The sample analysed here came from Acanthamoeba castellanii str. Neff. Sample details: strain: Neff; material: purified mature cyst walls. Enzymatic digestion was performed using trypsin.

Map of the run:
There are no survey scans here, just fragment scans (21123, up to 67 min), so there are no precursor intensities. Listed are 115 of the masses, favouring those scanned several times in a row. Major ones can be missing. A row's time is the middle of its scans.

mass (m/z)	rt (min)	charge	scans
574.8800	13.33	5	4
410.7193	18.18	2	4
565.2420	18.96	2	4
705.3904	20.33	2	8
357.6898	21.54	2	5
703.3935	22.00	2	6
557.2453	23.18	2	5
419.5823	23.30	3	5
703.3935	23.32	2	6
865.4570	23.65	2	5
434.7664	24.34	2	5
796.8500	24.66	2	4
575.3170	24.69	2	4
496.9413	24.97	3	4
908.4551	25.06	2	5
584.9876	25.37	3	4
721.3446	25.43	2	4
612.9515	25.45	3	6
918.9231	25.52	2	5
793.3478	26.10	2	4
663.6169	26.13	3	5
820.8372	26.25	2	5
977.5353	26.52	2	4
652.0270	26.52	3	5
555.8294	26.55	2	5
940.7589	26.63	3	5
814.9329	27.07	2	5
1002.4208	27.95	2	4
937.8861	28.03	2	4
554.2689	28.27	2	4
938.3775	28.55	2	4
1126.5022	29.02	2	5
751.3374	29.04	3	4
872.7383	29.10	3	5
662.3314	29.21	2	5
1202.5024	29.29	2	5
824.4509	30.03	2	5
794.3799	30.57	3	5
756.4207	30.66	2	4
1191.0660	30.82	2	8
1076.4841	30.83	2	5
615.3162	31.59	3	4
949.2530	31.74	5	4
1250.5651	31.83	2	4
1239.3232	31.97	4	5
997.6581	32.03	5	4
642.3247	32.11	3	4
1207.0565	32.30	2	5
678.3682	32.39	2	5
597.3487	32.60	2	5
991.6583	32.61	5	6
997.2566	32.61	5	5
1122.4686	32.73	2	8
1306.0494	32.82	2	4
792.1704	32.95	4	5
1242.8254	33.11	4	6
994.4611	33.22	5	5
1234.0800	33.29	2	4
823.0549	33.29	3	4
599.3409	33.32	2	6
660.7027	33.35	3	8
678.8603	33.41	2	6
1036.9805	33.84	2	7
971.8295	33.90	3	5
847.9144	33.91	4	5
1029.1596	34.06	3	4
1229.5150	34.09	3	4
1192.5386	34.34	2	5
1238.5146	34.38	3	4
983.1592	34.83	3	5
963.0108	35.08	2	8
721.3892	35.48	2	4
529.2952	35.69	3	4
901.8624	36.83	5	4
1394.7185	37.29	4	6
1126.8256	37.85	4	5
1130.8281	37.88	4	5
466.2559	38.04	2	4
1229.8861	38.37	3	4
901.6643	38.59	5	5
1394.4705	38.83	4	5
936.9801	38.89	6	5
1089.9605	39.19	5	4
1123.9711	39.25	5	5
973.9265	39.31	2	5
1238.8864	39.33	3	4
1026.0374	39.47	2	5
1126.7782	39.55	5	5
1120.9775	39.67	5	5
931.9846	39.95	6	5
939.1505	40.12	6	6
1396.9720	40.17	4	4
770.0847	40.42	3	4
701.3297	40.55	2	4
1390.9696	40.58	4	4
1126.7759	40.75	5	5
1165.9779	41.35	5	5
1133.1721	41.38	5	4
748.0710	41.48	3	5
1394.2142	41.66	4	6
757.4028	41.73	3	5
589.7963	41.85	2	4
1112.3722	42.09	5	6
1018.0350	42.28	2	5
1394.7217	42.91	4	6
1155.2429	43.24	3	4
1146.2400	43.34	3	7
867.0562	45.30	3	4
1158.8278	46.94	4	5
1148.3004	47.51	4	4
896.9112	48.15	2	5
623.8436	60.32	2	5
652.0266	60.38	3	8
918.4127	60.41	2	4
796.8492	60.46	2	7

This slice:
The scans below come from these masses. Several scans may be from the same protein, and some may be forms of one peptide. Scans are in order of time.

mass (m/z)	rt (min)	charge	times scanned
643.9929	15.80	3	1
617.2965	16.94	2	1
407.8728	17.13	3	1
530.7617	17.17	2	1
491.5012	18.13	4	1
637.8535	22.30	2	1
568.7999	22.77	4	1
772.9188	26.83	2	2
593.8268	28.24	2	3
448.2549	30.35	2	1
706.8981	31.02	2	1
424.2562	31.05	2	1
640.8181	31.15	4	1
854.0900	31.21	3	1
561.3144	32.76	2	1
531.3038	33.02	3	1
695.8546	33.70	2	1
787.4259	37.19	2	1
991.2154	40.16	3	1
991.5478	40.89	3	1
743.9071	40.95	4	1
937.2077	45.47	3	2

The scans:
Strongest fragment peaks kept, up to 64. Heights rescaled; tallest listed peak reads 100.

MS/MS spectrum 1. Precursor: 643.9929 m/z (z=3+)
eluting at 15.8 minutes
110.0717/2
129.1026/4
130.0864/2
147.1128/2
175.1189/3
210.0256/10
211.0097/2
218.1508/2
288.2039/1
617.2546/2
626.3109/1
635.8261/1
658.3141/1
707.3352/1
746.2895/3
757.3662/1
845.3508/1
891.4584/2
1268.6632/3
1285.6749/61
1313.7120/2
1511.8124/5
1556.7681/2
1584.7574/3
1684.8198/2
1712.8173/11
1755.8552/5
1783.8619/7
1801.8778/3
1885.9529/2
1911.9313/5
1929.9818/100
Fragment ions:
y1-H2O 129.1026
y1-NH3 130.0864
y1 147.1128
y2 218.1508
b5 617.2546
b6 746.2895
b13^2 757.3662
b7 845.3508
y12 1313.7120
a14 1556.7681
b14 1584.7574
a15 1684.8198
b15 1712.8173
a16 1755.8552
b16 1783.8619
Candidate peptides:
1. TRDEDEVLSSRPQAQAK (prob. 0.90)
From: Glutamine synthetase (ACA1_037020, L8H280)

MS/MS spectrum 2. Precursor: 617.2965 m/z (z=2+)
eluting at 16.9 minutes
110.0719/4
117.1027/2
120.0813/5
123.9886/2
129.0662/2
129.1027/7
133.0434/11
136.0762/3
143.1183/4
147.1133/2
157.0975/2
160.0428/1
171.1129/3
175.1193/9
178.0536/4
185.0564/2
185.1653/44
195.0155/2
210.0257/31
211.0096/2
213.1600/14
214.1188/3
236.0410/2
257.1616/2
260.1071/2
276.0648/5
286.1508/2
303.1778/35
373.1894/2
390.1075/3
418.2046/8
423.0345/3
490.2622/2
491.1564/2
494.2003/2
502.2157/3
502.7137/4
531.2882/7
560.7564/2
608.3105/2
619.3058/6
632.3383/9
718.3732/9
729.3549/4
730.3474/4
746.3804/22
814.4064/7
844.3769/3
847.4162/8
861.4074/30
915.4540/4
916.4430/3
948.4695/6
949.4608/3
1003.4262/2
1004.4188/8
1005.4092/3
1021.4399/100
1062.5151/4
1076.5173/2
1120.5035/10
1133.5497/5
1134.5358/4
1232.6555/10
Fragment ions:
imm. C(cam) 133.0434
y1 175.1193
a2 185.1653
b2 213.1600
VC[+57.0215] internal 260.1071
C[+57.0215]D internal 276.0648
y2-NH3 286.1508
y2 303.1778
b3 373.1894
C[+57.0215]DN internal 390.1075
y3 418.2046
C[+57.0215]DNT internal 491.1564
y8-H2O^2 502.2157
y8-NH3^2 502.7137
y4 531.2882
y9^2 560.7564
y5 632.3383
y6-NH3 729.3549
y6 746.3804
y7-NH3 844.3769
y7 861.4074
y8-H2O 1003.4262
y8-NH3 1004.4188
y8 1021.4399
y9 1120.5035
Candidate peptides:
1. IVC[+57.0215]DNTLDQR (prob. 0.99)
From: Vacuolar proton ATPase, putative (ACA1_089150, L8GVQ1)

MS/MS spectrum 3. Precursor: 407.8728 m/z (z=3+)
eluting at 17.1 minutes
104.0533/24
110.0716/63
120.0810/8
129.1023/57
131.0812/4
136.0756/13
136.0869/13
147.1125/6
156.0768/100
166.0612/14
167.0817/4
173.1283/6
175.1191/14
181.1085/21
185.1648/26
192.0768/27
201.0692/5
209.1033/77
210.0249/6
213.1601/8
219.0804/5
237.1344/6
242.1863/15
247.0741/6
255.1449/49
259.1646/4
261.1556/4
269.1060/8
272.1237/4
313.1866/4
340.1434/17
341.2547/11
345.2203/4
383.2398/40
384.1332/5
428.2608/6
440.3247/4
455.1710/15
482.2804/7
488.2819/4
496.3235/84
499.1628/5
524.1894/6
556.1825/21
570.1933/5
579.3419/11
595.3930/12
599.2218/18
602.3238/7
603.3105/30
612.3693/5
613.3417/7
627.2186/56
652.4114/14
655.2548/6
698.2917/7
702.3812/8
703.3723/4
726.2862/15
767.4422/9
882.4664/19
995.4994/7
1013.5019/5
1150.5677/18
Fragment ions: nothing assigned
Candidate peptides: no reliable match

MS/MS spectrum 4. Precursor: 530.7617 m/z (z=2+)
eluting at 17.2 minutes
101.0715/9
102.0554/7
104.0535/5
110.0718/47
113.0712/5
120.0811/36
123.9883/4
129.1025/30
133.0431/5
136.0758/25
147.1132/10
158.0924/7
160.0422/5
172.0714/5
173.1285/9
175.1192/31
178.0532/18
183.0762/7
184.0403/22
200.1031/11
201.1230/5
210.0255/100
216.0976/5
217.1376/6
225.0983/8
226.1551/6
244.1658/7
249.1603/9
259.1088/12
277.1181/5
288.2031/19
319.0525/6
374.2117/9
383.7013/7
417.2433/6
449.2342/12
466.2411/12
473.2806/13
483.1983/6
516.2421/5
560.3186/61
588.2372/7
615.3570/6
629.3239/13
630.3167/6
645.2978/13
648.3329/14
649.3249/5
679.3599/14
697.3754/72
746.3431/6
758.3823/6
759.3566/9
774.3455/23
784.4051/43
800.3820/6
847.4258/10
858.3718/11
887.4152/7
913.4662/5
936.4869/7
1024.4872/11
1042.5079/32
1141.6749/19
Fragment ions:
imm. Q 101.0715
a1 102.0554
imm. H 110.0718
imm. F 120.0811
y1-NH3 158.0924
y1 175.1192
AQ internal 200.1031
SH internal 225.0983
b2-H2O 259.1088
b2 277.1181
y3 374.2117
y7-H2O^2 383.7013
y8^2 466.2411
y4 473.2806
b4-H2O 483.1983
y5 560.3186
b5 588.2372
y6-H2O 679.3599
y6 697.3754
y7 784.4051
y8-H2O 913.4662
Candidate peptides:
1. [+42.0106]-SFSHSVAQR (prob. 0.99)
From: Glutamine synthetase (ACA1_037020, L8H280)

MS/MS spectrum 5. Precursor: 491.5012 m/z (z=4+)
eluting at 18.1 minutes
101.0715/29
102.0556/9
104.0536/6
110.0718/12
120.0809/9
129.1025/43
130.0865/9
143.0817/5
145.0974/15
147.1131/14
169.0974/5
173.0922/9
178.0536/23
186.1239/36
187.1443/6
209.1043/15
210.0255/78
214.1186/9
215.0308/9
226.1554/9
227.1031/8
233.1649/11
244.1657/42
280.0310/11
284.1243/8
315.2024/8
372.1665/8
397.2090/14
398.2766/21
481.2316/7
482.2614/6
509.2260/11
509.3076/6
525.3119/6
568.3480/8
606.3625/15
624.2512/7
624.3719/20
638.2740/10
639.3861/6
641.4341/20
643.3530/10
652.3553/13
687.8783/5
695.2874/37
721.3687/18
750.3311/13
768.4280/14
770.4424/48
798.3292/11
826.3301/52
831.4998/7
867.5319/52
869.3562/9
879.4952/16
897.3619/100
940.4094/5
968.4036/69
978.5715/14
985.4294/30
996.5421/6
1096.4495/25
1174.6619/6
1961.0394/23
Fragment ions:
imm. Q 101.0715
imm. E 102.0556
imm. M 104.0536
imm. H 110.0718
y1-H2O 129.1025
y1-NH3 130.0865
AA internal 143.0817
y1 147.1131
b2 209.1043
y2-H2O 226.1554
PE internal 227.1031
y2 244.1657
PEG internal 284.1243
b3 372.1665
PEGL internal 397.2090
GLKV internal 398.2766
a4 481.2316
b4 509.2260
PEGLKV internal 624.3719
b5 638.2740
y6 641.4341
b6 695.2874
b7 826.3301
y8 867.5319
b8 897.3619
a9 940.4094
b9 968.4036
y9-NH3 978.5715
b10 1096.4495
Candidate peptides:
1. AHYHEGMAAQPEGLKVPK (prob. 0.99)
From: Uncharacterized protein (ACA1_290870, L8HI94)

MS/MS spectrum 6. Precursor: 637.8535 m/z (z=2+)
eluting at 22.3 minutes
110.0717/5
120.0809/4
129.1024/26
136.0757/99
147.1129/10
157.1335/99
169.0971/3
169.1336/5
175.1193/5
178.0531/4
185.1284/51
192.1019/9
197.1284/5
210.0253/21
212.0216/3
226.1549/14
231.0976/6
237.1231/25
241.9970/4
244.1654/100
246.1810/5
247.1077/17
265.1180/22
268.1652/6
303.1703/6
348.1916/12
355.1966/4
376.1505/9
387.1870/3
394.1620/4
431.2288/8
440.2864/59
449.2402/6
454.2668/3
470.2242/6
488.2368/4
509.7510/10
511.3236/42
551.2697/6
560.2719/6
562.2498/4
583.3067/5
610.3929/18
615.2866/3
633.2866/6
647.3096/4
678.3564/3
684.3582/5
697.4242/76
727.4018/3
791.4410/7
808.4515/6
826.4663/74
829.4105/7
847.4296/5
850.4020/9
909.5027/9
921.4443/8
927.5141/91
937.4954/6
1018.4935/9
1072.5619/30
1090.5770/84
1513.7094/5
Fragment ions:
y1-H2O 129.1024
imm. Y 136.0757
y1 147.1129
a2 157.1335
AP internal 169.0971
PV-CO internal 169.1336
b2 185.1284
PV internal 197.1284
y2-H2O 226.1549
TE internal 231.0976
YT-CO internal 237.1231
y2 244.1654
YT-H2O internal 247.1077
YT internal 265.1180
VAP internal 268.1652
b3 348.1916
SVAP internal 355.1966
YTE-H2O internal 376.1505
ESVA internal 387.1870
YTE internal 394.1620
b4-H2O 431.2288
y4 440.2864
b4 449.2402
y5 511.3236
b5-H2O 560.2719
y6 610.3929
b6-H2O 647.3096
y7 697.4242
y8-H2O 808.4515
y8 826.4663
y9-H2O 909.5027
y9 927.5141
y10-H2O 1072.5619
y10 1090.5770
Candidate peptides:
1. AIYTESVAPVPK (prob. 0.99)
From: Uncharacterized protein (ACA1_290870, L8HI94)

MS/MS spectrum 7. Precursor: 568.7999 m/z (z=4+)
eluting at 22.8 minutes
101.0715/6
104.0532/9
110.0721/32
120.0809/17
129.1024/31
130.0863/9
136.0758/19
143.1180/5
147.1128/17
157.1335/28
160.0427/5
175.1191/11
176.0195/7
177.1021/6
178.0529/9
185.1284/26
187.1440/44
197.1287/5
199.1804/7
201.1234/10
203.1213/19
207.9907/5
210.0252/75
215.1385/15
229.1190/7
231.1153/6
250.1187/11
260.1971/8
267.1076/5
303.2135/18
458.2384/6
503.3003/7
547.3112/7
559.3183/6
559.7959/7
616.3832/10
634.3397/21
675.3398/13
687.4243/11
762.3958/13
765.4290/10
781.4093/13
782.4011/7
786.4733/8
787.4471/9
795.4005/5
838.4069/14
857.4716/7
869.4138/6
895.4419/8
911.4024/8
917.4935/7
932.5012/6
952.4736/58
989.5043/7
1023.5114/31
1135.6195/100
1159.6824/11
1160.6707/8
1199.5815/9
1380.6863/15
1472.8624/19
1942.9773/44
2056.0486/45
Fragment ions:
imm. H 110.0721
imm. F 120.0809
y1-H2O 129.1024
y1-NH3 130.0863
imm. Y 136.0758
y1 147.1128
a2 187.1440
b2-H2O 197.1287
b2 215.1385
b17-NH3^2 952.4736
Candidate peptides:
1. TLIGARPPKGQ[+0.9840]ELEEHYFGK at M+1 (prob. 0.35)
2. VEEHGIHLIQDHVTFVDKR (prob. 0.20)
3. something unlisted (prob. 0.45)
From: Glutamine synthetase (ACA1_037020, L8H280), if the peptide is right

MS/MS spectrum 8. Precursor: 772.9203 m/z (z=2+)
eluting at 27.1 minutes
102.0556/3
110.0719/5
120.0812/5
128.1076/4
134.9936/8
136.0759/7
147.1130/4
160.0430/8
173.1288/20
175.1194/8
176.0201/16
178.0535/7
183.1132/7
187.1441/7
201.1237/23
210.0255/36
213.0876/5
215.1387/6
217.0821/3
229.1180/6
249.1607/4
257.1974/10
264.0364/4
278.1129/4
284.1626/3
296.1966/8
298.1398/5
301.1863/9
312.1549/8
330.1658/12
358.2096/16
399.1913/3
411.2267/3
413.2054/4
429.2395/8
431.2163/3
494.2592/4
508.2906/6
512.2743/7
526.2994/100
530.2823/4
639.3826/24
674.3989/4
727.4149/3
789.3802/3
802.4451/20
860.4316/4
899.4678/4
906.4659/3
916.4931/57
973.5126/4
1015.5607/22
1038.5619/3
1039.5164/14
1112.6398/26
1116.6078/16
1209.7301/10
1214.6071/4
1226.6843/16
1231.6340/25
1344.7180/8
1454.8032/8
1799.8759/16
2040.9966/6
Fragment ions:
imm. Y 136.0759
y1 147.1130
a2 173.1288
b2-H2O 183.1132
TI-CO internal 187.1441
b2 201.1237
TI internal 215.1387
DT internal 217.0821
ID internal 229.1180
NY internal 278.1129
y3-NH3 284.1626
b3-H2O 296.1966
y3 301.1863
TID-H2O internal 312.1549
TID internal 330.1658
y4 358.2096
b4-H2O 411.2267
b4 429.2395
TIDT internal 431.2163
b5-H2O 512.2743
y6 526.2994
b5 530.2823
y7 639.3826
y8 802.4451
y9-NH3 899.4678
b8 906.4659
y9 916.4931
y10 1015.5607
b10 1116.6078
y12-NH3 1214.6071
y12 1231.6340
y13 1344.7180
Candidate peptides:
1. VTIDTVNYLPAGPGK (prob. 0.99)
From: Vacuolar proton ATPase, putative (ACA1_089150, L8GVQ1)

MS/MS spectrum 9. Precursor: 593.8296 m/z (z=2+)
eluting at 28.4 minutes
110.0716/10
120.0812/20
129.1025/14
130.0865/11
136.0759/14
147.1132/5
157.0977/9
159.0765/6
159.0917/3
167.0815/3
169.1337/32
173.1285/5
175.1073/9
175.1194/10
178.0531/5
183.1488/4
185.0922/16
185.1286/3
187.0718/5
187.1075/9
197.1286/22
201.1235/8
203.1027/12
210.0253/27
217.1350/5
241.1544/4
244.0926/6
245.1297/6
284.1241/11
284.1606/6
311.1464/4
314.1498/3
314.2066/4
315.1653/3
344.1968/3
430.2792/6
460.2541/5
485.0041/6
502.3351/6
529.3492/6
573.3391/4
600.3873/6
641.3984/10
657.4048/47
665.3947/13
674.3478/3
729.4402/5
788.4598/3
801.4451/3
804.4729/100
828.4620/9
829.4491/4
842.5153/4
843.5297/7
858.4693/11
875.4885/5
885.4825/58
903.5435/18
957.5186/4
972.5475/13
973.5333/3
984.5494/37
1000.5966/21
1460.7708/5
Fragment ions:
imm. F 120.0812
a2 159.0765
y1 175.1194
b2 187.0718
b3 284.1241
PVF internal 344.1968
y4 430.2792
y5 529.3492
y6 600.3873
y7 657.4048
y8 804.4729
y9 903.5435
y10 1000.5966
Candidate peptides:
1. DAPVFGAVGVVR (prob. 0.90)
From: Dolichyl-diphosphooligosaccharide--protein glycosyltransferase subunit 2 (ACA1_265460, L8H4E5)

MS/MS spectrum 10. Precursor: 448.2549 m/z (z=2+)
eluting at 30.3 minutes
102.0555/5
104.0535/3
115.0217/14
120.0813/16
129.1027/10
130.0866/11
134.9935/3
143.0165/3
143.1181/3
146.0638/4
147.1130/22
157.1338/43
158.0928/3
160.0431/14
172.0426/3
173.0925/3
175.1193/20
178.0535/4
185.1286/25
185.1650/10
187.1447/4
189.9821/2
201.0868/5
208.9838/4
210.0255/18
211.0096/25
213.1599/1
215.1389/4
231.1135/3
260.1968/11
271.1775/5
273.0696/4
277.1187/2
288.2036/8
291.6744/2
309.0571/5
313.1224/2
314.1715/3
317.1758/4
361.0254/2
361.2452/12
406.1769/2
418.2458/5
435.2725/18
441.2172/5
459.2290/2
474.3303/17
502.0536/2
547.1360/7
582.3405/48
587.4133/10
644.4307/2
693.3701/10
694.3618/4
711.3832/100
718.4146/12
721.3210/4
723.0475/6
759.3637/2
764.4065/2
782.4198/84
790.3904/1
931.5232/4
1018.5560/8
Fragment ions:
imm. E 102.0555
imm. F 120.0813
a2 157.1338
y1-NH3 158.0928
AE-CO internal 173.0925
y1 175.1193
b2 185.1286
AE internal 201.0868
y2-NH3 271.1775
EF internal 277.1187
y2 288.2036
y4^2 291.6744
b3 314.1715
y3-NH3 418.2458
y3 435.2725
y4 582.3405
y5-H2O 693.3701
y5-NH3 694.3618
y5 711.3832
y6-H2O 764.4065
y6 782.4198
Candidate peptides:
1. LAEFFLR (prob. 0.99)
From: Dolichyl-diphosphooligosaccharide--protein glycosyltransferase subunit 2 (ACA1_265460, L8H4E5)

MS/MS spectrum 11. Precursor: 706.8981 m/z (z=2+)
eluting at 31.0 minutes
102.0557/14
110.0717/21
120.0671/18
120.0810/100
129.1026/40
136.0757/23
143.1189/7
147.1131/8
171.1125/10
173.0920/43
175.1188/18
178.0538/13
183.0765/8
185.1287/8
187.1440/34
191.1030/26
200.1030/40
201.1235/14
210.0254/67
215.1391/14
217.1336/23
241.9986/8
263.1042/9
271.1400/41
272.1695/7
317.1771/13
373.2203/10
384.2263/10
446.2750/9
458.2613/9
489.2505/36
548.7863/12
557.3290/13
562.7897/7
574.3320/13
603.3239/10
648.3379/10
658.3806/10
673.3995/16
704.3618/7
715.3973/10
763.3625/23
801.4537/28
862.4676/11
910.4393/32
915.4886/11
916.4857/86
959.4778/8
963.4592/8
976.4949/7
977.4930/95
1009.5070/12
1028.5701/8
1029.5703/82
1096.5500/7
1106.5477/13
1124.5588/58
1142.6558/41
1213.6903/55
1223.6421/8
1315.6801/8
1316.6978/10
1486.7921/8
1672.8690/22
Fragment ions:
y1 175.1188
b2-NH3 183.0765
b2 200.1030
b3 271.1400
b4 384.2263
y4 446.2750
y5 574.3320
y6 673.3995
y7 801.4537
y8 916.4857
y9 1029.5703
y10 1142.6558
y11 1213.6903
Candidate peptides:
1. AQALLDQVQSALR (prob. 0.99)
From: Calcium-regulated actin-bundling protein C-terminal domain-containing protein (ACA1_085610, L8HKF5)

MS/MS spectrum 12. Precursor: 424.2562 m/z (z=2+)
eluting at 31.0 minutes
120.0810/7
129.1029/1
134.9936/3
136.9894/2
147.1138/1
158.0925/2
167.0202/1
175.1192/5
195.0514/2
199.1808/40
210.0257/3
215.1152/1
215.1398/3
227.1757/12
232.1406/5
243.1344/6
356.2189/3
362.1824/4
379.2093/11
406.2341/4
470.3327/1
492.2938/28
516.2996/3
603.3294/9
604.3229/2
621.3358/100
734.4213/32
Fragment ions:
imm. F 120.0810
y1-NH3 158.0925
y1 175.1192
a2 199.1808
y2-NH3 215.1152
LE-CO internal 215.1398
b2 227.1757
y2 232.1406
LE internal 243.1344
b3 356.2189
y3-NH3 362.1824
y3 379.2093
y4 492.2938
y5-H2O 603.3294
y5 621.3358
y6 734.4213
Candidate peptides:
1. LLELFGR (prob. 0.99)
From: Glutamine synthetase (ACA1_037020, L8H280)

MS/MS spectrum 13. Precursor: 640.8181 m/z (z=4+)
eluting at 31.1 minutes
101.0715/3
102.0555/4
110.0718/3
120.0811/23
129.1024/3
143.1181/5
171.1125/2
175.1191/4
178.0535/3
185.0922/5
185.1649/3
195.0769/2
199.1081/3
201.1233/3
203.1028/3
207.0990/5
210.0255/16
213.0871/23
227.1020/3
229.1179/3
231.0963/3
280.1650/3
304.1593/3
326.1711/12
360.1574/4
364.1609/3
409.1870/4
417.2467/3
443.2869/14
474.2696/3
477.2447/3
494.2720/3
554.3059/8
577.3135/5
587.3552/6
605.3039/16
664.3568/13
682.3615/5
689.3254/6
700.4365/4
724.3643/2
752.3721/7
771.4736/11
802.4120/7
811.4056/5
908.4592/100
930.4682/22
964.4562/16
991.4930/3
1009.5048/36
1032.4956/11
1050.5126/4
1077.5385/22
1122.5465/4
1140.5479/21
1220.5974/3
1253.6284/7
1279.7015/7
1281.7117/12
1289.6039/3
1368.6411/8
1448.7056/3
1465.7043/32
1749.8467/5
Fragment ions:
imm. Q 101.0715
a1 102.0555
imm. H 110.0718
imm. F 120.0811
TP-CO internal 171.1125
y1 175.1191
TP internal 199.1081
DI-CO internal 201.1233
a2 203.1028
b2-H2O 213.0871
PE internal 227.1020
DI internal 229.1179
b2 231.0963
y2 304.1593
b3-H2O 326.1711
FPD internal 360.1574
PEH internal 364.1609
y3 417.2467
LPEH internal 477.2447
y4 554.3059
PEHIQ internal 605.3039
y5-H2O 664.3568
y5 682.3615
b6-H2O 689.3254
y12-H2O^2 724.3643
PEHIQF internal 752.3721
b7-H2O 802.4120
y6 811.4056
y7 908.4592
b8-H2O 930.4682
y8-H2O 991.4930
y8 1009.5048
b9-H2O 1077.5385
y9-H2O 1122.5465
y9 1140.5479
y10 1253.6284
b11-H2O 1289.6039
y11 1368.6411
y12 1465.7043
b15 1749.8467
Candidate peptides:
1. ETLPEHIQFPDIMTPEQHLER (prob. 0.99)
From: Uncharacterized protein (ACA1_290870, L8HI94)

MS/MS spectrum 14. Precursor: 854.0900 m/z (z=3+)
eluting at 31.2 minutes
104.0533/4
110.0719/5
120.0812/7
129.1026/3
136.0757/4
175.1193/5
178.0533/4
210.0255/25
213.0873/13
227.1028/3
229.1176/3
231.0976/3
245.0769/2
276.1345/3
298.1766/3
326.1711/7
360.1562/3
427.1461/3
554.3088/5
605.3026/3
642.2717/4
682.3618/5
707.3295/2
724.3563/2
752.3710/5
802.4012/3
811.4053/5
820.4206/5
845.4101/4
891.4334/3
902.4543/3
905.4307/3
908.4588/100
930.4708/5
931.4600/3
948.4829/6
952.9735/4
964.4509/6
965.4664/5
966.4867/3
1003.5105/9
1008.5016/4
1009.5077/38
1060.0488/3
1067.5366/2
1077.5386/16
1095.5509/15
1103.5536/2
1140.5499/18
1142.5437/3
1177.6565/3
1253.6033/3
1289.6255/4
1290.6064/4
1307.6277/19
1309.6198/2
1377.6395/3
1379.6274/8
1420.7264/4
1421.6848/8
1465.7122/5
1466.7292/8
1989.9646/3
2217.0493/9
The same neutral mass as scan 13, in a different charge state and at about the same time. The peaks in common include that scan's y1, y4, y5, y6, y7, y8, y9 and y12.
Fragment ions:
imm. M 104.0533
imm. H 110.0719
imm. F 120.0812
y1 175.1193
b2-H2O 213.0873
PE internal 227.1028
DI internal 229.1176
b2 231.0976
QF internal 276.1345
b3-H2O 326.1711
FPD internal 360.1562
y4 554.3088
PEHIQ internal 605.3026
y5 682.3618
b6 707.3295
y12-H2O^2 724.3563
PEHIQF internal 752.3710
b7-H2O 802.4012
y6 811.4053
b7 820.4206
y7-NH3 891.4334
y7 908.4588
b8-H2O 930.4708
b8-NH3 931.4600
b8 948.4829
y8 1009.5077
b9-H2O 1077.5386
b9 1095.5509
y9 1140.5499
b11-H2O 1289.6255
b11-NH3 1290.6064
b11 1307.6277
b12 1420.7264
y12 1465.7122
Candidate peptides:
1. ETLPEHIQFPDIMTPEQHLER (prob. 0.99)
From: Uncharacterized protein (ACA1_290870, L8HI94)

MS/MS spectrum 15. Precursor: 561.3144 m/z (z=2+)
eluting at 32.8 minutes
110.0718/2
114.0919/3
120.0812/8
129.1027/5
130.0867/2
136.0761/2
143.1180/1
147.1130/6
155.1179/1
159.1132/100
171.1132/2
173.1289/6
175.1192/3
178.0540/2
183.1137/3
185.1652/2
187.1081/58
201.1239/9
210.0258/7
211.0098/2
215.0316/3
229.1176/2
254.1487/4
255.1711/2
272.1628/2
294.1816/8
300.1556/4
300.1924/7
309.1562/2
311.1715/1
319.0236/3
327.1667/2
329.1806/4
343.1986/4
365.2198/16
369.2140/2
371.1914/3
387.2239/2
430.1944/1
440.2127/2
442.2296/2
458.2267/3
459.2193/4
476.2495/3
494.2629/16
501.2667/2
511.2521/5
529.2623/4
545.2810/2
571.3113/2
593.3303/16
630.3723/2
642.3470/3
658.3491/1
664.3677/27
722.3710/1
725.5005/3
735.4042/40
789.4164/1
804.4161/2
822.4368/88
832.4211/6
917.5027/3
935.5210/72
Fragment ions:
imm. F 120.0812
y1-H2O 129.1027
y1-NH3 130.0867
AV-CO internal 143.1180
y1 147.1130
a2 159.1132
AV internal 171.1132
LS-CO internal 173.1289
LS-H2O internal 183.1137
b2 187.1081
LS internal 201.1239
VE internal 229.1176
LSA-H2O internal 254.1487
LSA internal 272.1628
y2 294.1816
AVE internal 300.1556
b3 300.1924
SAAV internal 329.1806
LSAA internal 343.1986
y3 365.2198
b4-H2O 369.2140
AAVE internal 371.1914
b4 387.2239
y4-H2O 476.2495
y4 494.2629
y5 593.3303
y6 664.3677
y7 735.4042
y8 822.4368
y9-H2O 917.5027
y9 935.5210
Candidate peptides:
1. SVLSAAVEAFK (prob. 0.99)
From: Vacuolar proton ATPase, putative (ACA1_089150, L8GVQ1)

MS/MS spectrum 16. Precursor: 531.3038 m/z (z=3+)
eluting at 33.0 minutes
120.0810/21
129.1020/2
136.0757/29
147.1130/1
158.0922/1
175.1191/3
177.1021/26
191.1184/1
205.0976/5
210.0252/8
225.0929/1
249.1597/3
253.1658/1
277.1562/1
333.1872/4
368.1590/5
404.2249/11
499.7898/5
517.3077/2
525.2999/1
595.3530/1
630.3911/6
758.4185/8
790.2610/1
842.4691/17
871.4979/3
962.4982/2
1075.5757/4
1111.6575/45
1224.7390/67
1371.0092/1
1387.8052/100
Fragment ions:
imm. F 120.0810
imm. Y 136.0757
y1-NH3 158.0922
y1 175.1191
a2 177.1021
b2 205.0976
YL-CO internal 249.1597
YL internal 277.1562
y3 333.1872
b3 368.1590
y4 404.2249
y9^2 499.7898
y5 517.3077
p-H2O^3 525.2999
y6 630.3911
y8 842.4691
b8 962.4982
y10 1111.6575
y11 1224.7390
y12 1387.8052
Candidate peptides:
1. GFYLLRPDLIATGR (prob. 0.99)
From: Glutamine synthetase (ACA1_037020, L8H280)

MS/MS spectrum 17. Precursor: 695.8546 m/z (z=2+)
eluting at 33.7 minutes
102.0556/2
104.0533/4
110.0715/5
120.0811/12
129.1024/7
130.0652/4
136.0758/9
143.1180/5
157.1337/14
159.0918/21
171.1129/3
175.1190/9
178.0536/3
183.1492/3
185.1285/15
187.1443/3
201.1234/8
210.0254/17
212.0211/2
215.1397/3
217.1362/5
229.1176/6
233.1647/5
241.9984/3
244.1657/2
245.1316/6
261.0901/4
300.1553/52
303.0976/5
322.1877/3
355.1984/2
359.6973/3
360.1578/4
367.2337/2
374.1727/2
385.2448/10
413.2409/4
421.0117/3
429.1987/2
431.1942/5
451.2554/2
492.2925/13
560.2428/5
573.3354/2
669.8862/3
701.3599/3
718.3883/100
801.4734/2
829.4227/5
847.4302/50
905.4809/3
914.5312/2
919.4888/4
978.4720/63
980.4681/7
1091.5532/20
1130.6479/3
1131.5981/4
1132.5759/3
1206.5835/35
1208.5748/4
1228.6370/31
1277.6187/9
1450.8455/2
Fragment ions:
imm. E 102.0556
imm. M 104.0533
imm. F 120.0811
GL-CO internal 143.1180
a2 157.1337
GL internal 171.1129
y1 175.1190
b2 185.1285
DL-CO internal 201.1234
LM-CO internal 217.1362
DL internal 229.1176
LM internal 245.1316
ME internal 261.0901
b3 300.1553
y2 322.1877
y6^2 359.6973
DLM internal 360.1578
LME internal 374.1727
a4 385.2448
b4 413.2409
ADLM internal 431.1942
y4 492.2925
y6-NH3 701.3599
y6 718.3883
y7-H2O 829.4227
y7 847.4302
y8 978.4720
y9 1091.5532
y10 1206.5835
y11 1277.6187
Candidate peptides:
1. IADLMEPEGLFR (prob. 0.99)
From: Dolichyl-diphosphooligosaccharide--protein glycosyltransferase subunit 2 (ACA1_265460, L8H4E5)

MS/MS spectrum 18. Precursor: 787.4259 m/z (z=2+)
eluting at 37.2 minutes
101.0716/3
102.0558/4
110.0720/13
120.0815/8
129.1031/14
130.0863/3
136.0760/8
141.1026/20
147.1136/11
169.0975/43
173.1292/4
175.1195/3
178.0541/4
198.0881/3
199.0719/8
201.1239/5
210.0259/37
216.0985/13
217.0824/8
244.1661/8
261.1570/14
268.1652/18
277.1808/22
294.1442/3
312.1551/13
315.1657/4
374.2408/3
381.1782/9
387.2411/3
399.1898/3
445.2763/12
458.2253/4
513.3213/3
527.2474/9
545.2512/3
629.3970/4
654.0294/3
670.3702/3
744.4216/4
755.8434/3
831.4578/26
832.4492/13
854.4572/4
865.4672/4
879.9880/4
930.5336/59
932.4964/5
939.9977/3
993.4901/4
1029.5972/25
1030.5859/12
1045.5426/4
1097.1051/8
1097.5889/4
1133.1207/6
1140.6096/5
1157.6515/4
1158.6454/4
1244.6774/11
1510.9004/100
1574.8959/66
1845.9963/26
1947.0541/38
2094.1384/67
Fragment ions:
imm. Q 101.0716
a1 102.0558
y1-H2O 129.1031
y1-NH3 130.0863
y1 147.1136
b2-H2O 199.0719
b2 217.0824
y2 261.1570
b3-H2O 312.1551
SQV internal 315.1657
y3 374.2408
b4-H2O 399.1898
y4 445.2763
b5-H2O 527.2474
b5 545.2512
y6 629.3970
y7 744.4216
y8 831.4578
y9 930.5336
y10 1029.5972
y11-NH3 1140.6096
y11 1157.6515
y11 iso1 1158.6454
y12 1244.6774
Candidate peptides:
1. ESLSQVVSDLAALNK (prob. 0.99)
From: Formin domain containing protein (ACA1_055270, L8H8H0)

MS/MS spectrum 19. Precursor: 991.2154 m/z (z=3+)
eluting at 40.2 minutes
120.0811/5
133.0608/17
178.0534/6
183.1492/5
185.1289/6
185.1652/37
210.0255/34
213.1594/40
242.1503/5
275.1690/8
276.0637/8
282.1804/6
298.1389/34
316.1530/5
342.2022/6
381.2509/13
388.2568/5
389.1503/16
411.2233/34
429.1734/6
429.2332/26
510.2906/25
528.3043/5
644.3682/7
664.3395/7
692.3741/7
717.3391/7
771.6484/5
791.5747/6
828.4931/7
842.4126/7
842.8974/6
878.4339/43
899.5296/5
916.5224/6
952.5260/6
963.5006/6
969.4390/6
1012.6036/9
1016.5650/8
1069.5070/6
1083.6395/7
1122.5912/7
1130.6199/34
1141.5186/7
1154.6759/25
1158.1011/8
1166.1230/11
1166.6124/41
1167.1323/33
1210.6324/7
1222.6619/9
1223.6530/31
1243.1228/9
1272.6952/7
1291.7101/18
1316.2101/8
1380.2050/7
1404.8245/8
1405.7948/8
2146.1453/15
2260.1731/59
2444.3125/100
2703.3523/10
Fragment ions:
LA internal 185.1289
a2 185.1652
b2 213.1594
QL internal 242.1503
y2 275.1690
b3 342.2022
y3 388.2568
b4-H2O 411.2233
ANDQ internal 429.1734
b4 429.2332
b5-H2O 510.2906
b5 528.3043
y5 644.3682
y7 828.4931
y8 899.5296
y17^2 916.5224
y9 1012.6036
y10 1083.6395
b11-H2O 1122.5912
y21^2 1130.6199
y11 1154.6759
y22^2 1166.1230
y23^2 1222.6619
y13 1404.8245
y20 2146.1453
y21 2260.1731
y23 2444.3125
Candidate peptides:
1. LVESVLANDQAQLADLHAALAALQQIQK (prob. 0.99)
From: Dolichyl-diphosphooligosaccharide--protein glycosyltransferase subunit 2 (ACA1_265460, L8H4E5)

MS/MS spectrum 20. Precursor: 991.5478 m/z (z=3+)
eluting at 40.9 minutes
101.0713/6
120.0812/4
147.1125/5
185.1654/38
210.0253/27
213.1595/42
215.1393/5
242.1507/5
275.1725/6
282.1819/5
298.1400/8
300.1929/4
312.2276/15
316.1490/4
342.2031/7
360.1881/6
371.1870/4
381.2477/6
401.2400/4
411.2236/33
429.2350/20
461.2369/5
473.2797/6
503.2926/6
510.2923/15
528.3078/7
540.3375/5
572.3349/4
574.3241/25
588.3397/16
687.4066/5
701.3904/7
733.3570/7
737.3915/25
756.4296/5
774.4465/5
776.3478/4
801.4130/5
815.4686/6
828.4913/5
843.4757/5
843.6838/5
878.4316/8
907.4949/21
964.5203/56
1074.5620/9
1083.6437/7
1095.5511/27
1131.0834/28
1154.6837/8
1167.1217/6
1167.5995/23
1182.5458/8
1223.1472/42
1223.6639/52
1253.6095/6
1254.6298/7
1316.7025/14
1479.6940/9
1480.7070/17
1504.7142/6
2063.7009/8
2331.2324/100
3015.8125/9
Fragment ions:
imm. Q 101.0713
y1 147.1125
a2 185.1654
b2 213.1595
y2 275.1725
SVL-H2O internal 282.1819
VES-H2O internal 298.1400
SVL internal 300.1929
VES internal 316.1490
b3 342.2031
a4 401.2400
b4-H2O 411.2236
b4 429.2350
b5-H2O 510.2923
b5 528.3078
y7 828.4913
y16-H2O^2 843.4757
y10 1083.6437
y11 1154.6837
y22 2331.2324
Candidate peptides:
1. LVESVLANDQAQLADLHAALAALQQIQK at M+1 (prob. 0.60)
2. LVESVLAN[+0.9840]DQAQLADLHAALAALQQIQK (prob. 0.20)
3. LVESVLANDQAQ[+0.9840]LADLHAALAALQQIQK (prob. 0.05)
4. LVESVLANDQ[+0.9840]AQLADLHAALAALQQIQK (prob. 0.05)
From: Dolichyl-diphosphooligosaccharide--protein glycosyltransferase subunit 2 (ACA1_265460, L8H4E5)

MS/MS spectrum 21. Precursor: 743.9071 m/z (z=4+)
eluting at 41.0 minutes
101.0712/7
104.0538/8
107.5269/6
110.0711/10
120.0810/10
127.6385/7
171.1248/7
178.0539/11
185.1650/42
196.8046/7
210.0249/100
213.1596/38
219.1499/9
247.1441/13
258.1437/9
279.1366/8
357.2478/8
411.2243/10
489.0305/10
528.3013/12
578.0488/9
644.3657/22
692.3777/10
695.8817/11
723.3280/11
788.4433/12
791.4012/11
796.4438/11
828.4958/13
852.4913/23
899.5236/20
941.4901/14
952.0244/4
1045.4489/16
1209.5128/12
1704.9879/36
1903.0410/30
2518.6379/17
Fragment ions:
imm. Q 101.0712
imm. H 110.0711
a2 185.1650
b2 213.1596
y2-NH3 258.1437
b4-H2O 411.2243
b5 528.3013
y5 644.3657
y7 828.4958
y16^2 852.4913
y8 899.5236
b9 941.4901
y18^2 952.0244
y18 1903.0410
Candidate peptides:
1. LVESVLANDQ[+0.9840]AQLADLHAALAALQQIQK (prob. 0.35)
2. LVESVLAN[+0.9840]DQAQLADLHAALAALQQIQK (prob. 0.25)
3. LVESVLANDQAQ[+0.9840]LADLHAALAALQQIQK (prob. 0.15)
4. LVESVLANDQAQLADLHAALAALQQIQK at M+1 (prob. 0.10)
From: Dolichyl-diphosphooligosaccharide--protein glycosyltransferase subunit 2 (ACA1_265460, L8H4E5)

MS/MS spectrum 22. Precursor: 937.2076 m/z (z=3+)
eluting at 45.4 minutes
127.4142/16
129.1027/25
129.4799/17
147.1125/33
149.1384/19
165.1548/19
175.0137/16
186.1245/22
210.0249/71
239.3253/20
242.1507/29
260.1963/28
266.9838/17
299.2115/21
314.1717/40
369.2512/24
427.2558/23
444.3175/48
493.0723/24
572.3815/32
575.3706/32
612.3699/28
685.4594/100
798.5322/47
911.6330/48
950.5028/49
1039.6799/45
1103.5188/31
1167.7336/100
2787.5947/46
Fragment ions:
y1-H2O 129.1027
y1 147.1125
GK internal 186.1245
LQ internal 242.1507
y2 260.1963
b3 314.1717
b4 427.2558
y4 444.3175
y5 572.3815
b6 612.3699
y6 685.4594
y7 798.5322
y8 911.6330
y9 1039.6799
y10 1167.7336
Candidate peptides:
1. LAELGKPGQEYETLLQQLILQALIK (prob. 0.99)
From: Vacuolar proton ATPase, putative (ACA1_089150, L8GVQ1)

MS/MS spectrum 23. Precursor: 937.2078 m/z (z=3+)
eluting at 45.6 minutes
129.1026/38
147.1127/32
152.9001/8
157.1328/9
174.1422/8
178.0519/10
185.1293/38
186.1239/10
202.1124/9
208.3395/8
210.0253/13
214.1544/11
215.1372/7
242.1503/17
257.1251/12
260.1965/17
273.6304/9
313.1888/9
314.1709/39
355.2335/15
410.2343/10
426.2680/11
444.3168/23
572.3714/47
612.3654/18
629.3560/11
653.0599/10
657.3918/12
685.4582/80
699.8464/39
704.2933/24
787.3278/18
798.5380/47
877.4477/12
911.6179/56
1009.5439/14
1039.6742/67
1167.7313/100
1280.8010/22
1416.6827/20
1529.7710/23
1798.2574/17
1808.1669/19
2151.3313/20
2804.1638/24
Same precursor as scan 22 and at about the same time. The peaks in common include scan 22's y2, y4, y5, y6, y7, y8, y9 and y10.
Fragment ions:
y1-H2O 129.1026
y1 147.1127
a2 157.1328
b2 185.1293
GK internal 186.1239
TL internal 215.1372
y2 260.1965
b3 314.1709
LLQ internal 355.2335
ILQA internal 426.2680
y4 444.3168
y5 572.3714
b6 612.3654
y6 685.4582
b13-H2O^2 699.8464
y7 798.5380
b16-NH3^2 877.4477
y8 911.6179
y9 1039.6742
y10 1167.7313
y11 1280.8010
b13 1416.6827
b14 1529.7710
Candidate peptides:
1. LAELGKPGQEYETLLQQLILQALIK (prob. 0.99)
From: Vacuolar proton ATPase, putative (ACA1_089150, L8GVQ1)

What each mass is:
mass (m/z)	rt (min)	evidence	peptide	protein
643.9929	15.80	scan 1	TRDEDEVLSSRPQAQAK	Glutamine synthetase (L8H280)
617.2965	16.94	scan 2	IVC[+57.0215]DNTLDQR	Vacuolar proton ATPase, putative (L8GVQ1)
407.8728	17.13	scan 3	unknown	-
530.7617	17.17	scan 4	[+42.0106]-SFSHSVAQR	Glutamine synthetase (L8H280)
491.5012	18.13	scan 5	AHYHEGMAAQPEGLKVPK	Uncharacterized protein (L8HI94)
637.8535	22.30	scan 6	AIYTESVAPVPK	Uncharacterized protein (L8HI94)
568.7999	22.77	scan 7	TLIGARPPKGQ[+0.9840]ELEEHYFGK at M+1 (only a guess)	Glutamine synthetase (L8H280), if the peptide is right
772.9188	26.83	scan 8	VTIDTVNYLPAGPGK	Vacuolar proton ATPase, putative (L8GVQ1)
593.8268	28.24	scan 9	DAPVFGAVGVVR	Dolichyl-diphosphooligosaccharide--protein glycosyltransferase subunit 2 (L8H4E5)
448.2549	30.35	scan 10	LAEFFLR	Dolichyl-diphosphooligosaccharide--protein glycosyltransferase subunit 2 (L8H4E5)
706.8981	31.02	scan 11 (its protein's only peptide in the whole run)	AQALLDQVQSALR	Calcium-regulated actin-bundling protein C-terminal domain-containing protein (L8HKF5) (rests on one peptide)
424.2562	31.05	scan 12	LLELFGR	Glutamine synthetase (L8H280)
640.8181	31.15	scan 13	ETLPEHIQFPDIMTPEQHLER	Uncharacterized protein (L8HI94)
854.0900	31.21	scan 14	ETLPEHIQFPDIMTPEQHLER	Uncharacterized protein (L8HI94)
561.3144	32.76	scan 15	SVLSAAVEAFK	Vacuolar proton ATPase, putative (L8GVQ1)
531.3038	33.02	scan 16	GFYLLRPDLIATGR	Glutamine synthetase (L8H280)
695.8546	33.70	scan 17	IADLMEPEGLFR	Dolichyl-diphosphooligosaccharide--protein glycosyltransferase subunit 2 (L8H4E5)
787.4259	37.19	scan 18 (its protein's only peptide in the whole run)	ESLSQVVSDLAALNK	Formin domain containing protein (L8H8H0) (rests on one peptide)
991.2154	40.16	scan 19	LVESVLANDQAQLADLHAALAALQQIQK	Dolichyl-diphosphooligosaccharide--protein glycosyltransferase subunit 2 (L8H4E5)
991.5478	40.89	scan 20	LVESVLANDQAQLADLHAALAALQQIQK at M+1 (uncertain)	Dolichyl-diphosphooligosaccharide--protein glycosyltransferase subunit 2 (L8H4E5)
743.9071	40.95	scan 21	LVESVLANDQ[+0.9840]AQLADLHAALAALQQIQK (uncertain)	Dolichyl-diphosphooligosaccharide--protein glycosyltransferase subunit 2 (L8H4E5)
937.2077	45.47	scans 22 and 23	LAELGKPGQEYETLLQQLILQALIK	Vacuolar proton ATPase, putative (L8GVQ1)

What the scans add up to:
- Scans 1, 4, 12 and 16: 4 peptides of Glutamine synthetase (ACA1_037020, L8H280). These scans cover residues 2-10, 25-48 and 249-262 of its 463 residues. Scan 7 may belong here too.
- Scans 2, 8, 15, 22 and 23: 4 peptides of Vacuolar proton ATPase, putative (ACA1_089150, L8GVQ1). These scans cover residues 100-124, 144-154, 164-178 and 198-207 of its 226 residues.
- Scans 5, 6, 13 and 14: 3 peptides of Uncharacterized protein (ACA1_290870, L8HI94). These scans cover residues 44-76 and 110-127 of its 157 residues.
- Scans 9, 10, 17, 19, 20 and 21: 4 peptides of Dolichyl-diphosphooligosaccharide--protein glycosyltransferase subunit 2 (ACA1_265460, L8H4E5). These scans cover residues 128-155, 175-186, 302-308 and 434-445 of its 716 residues.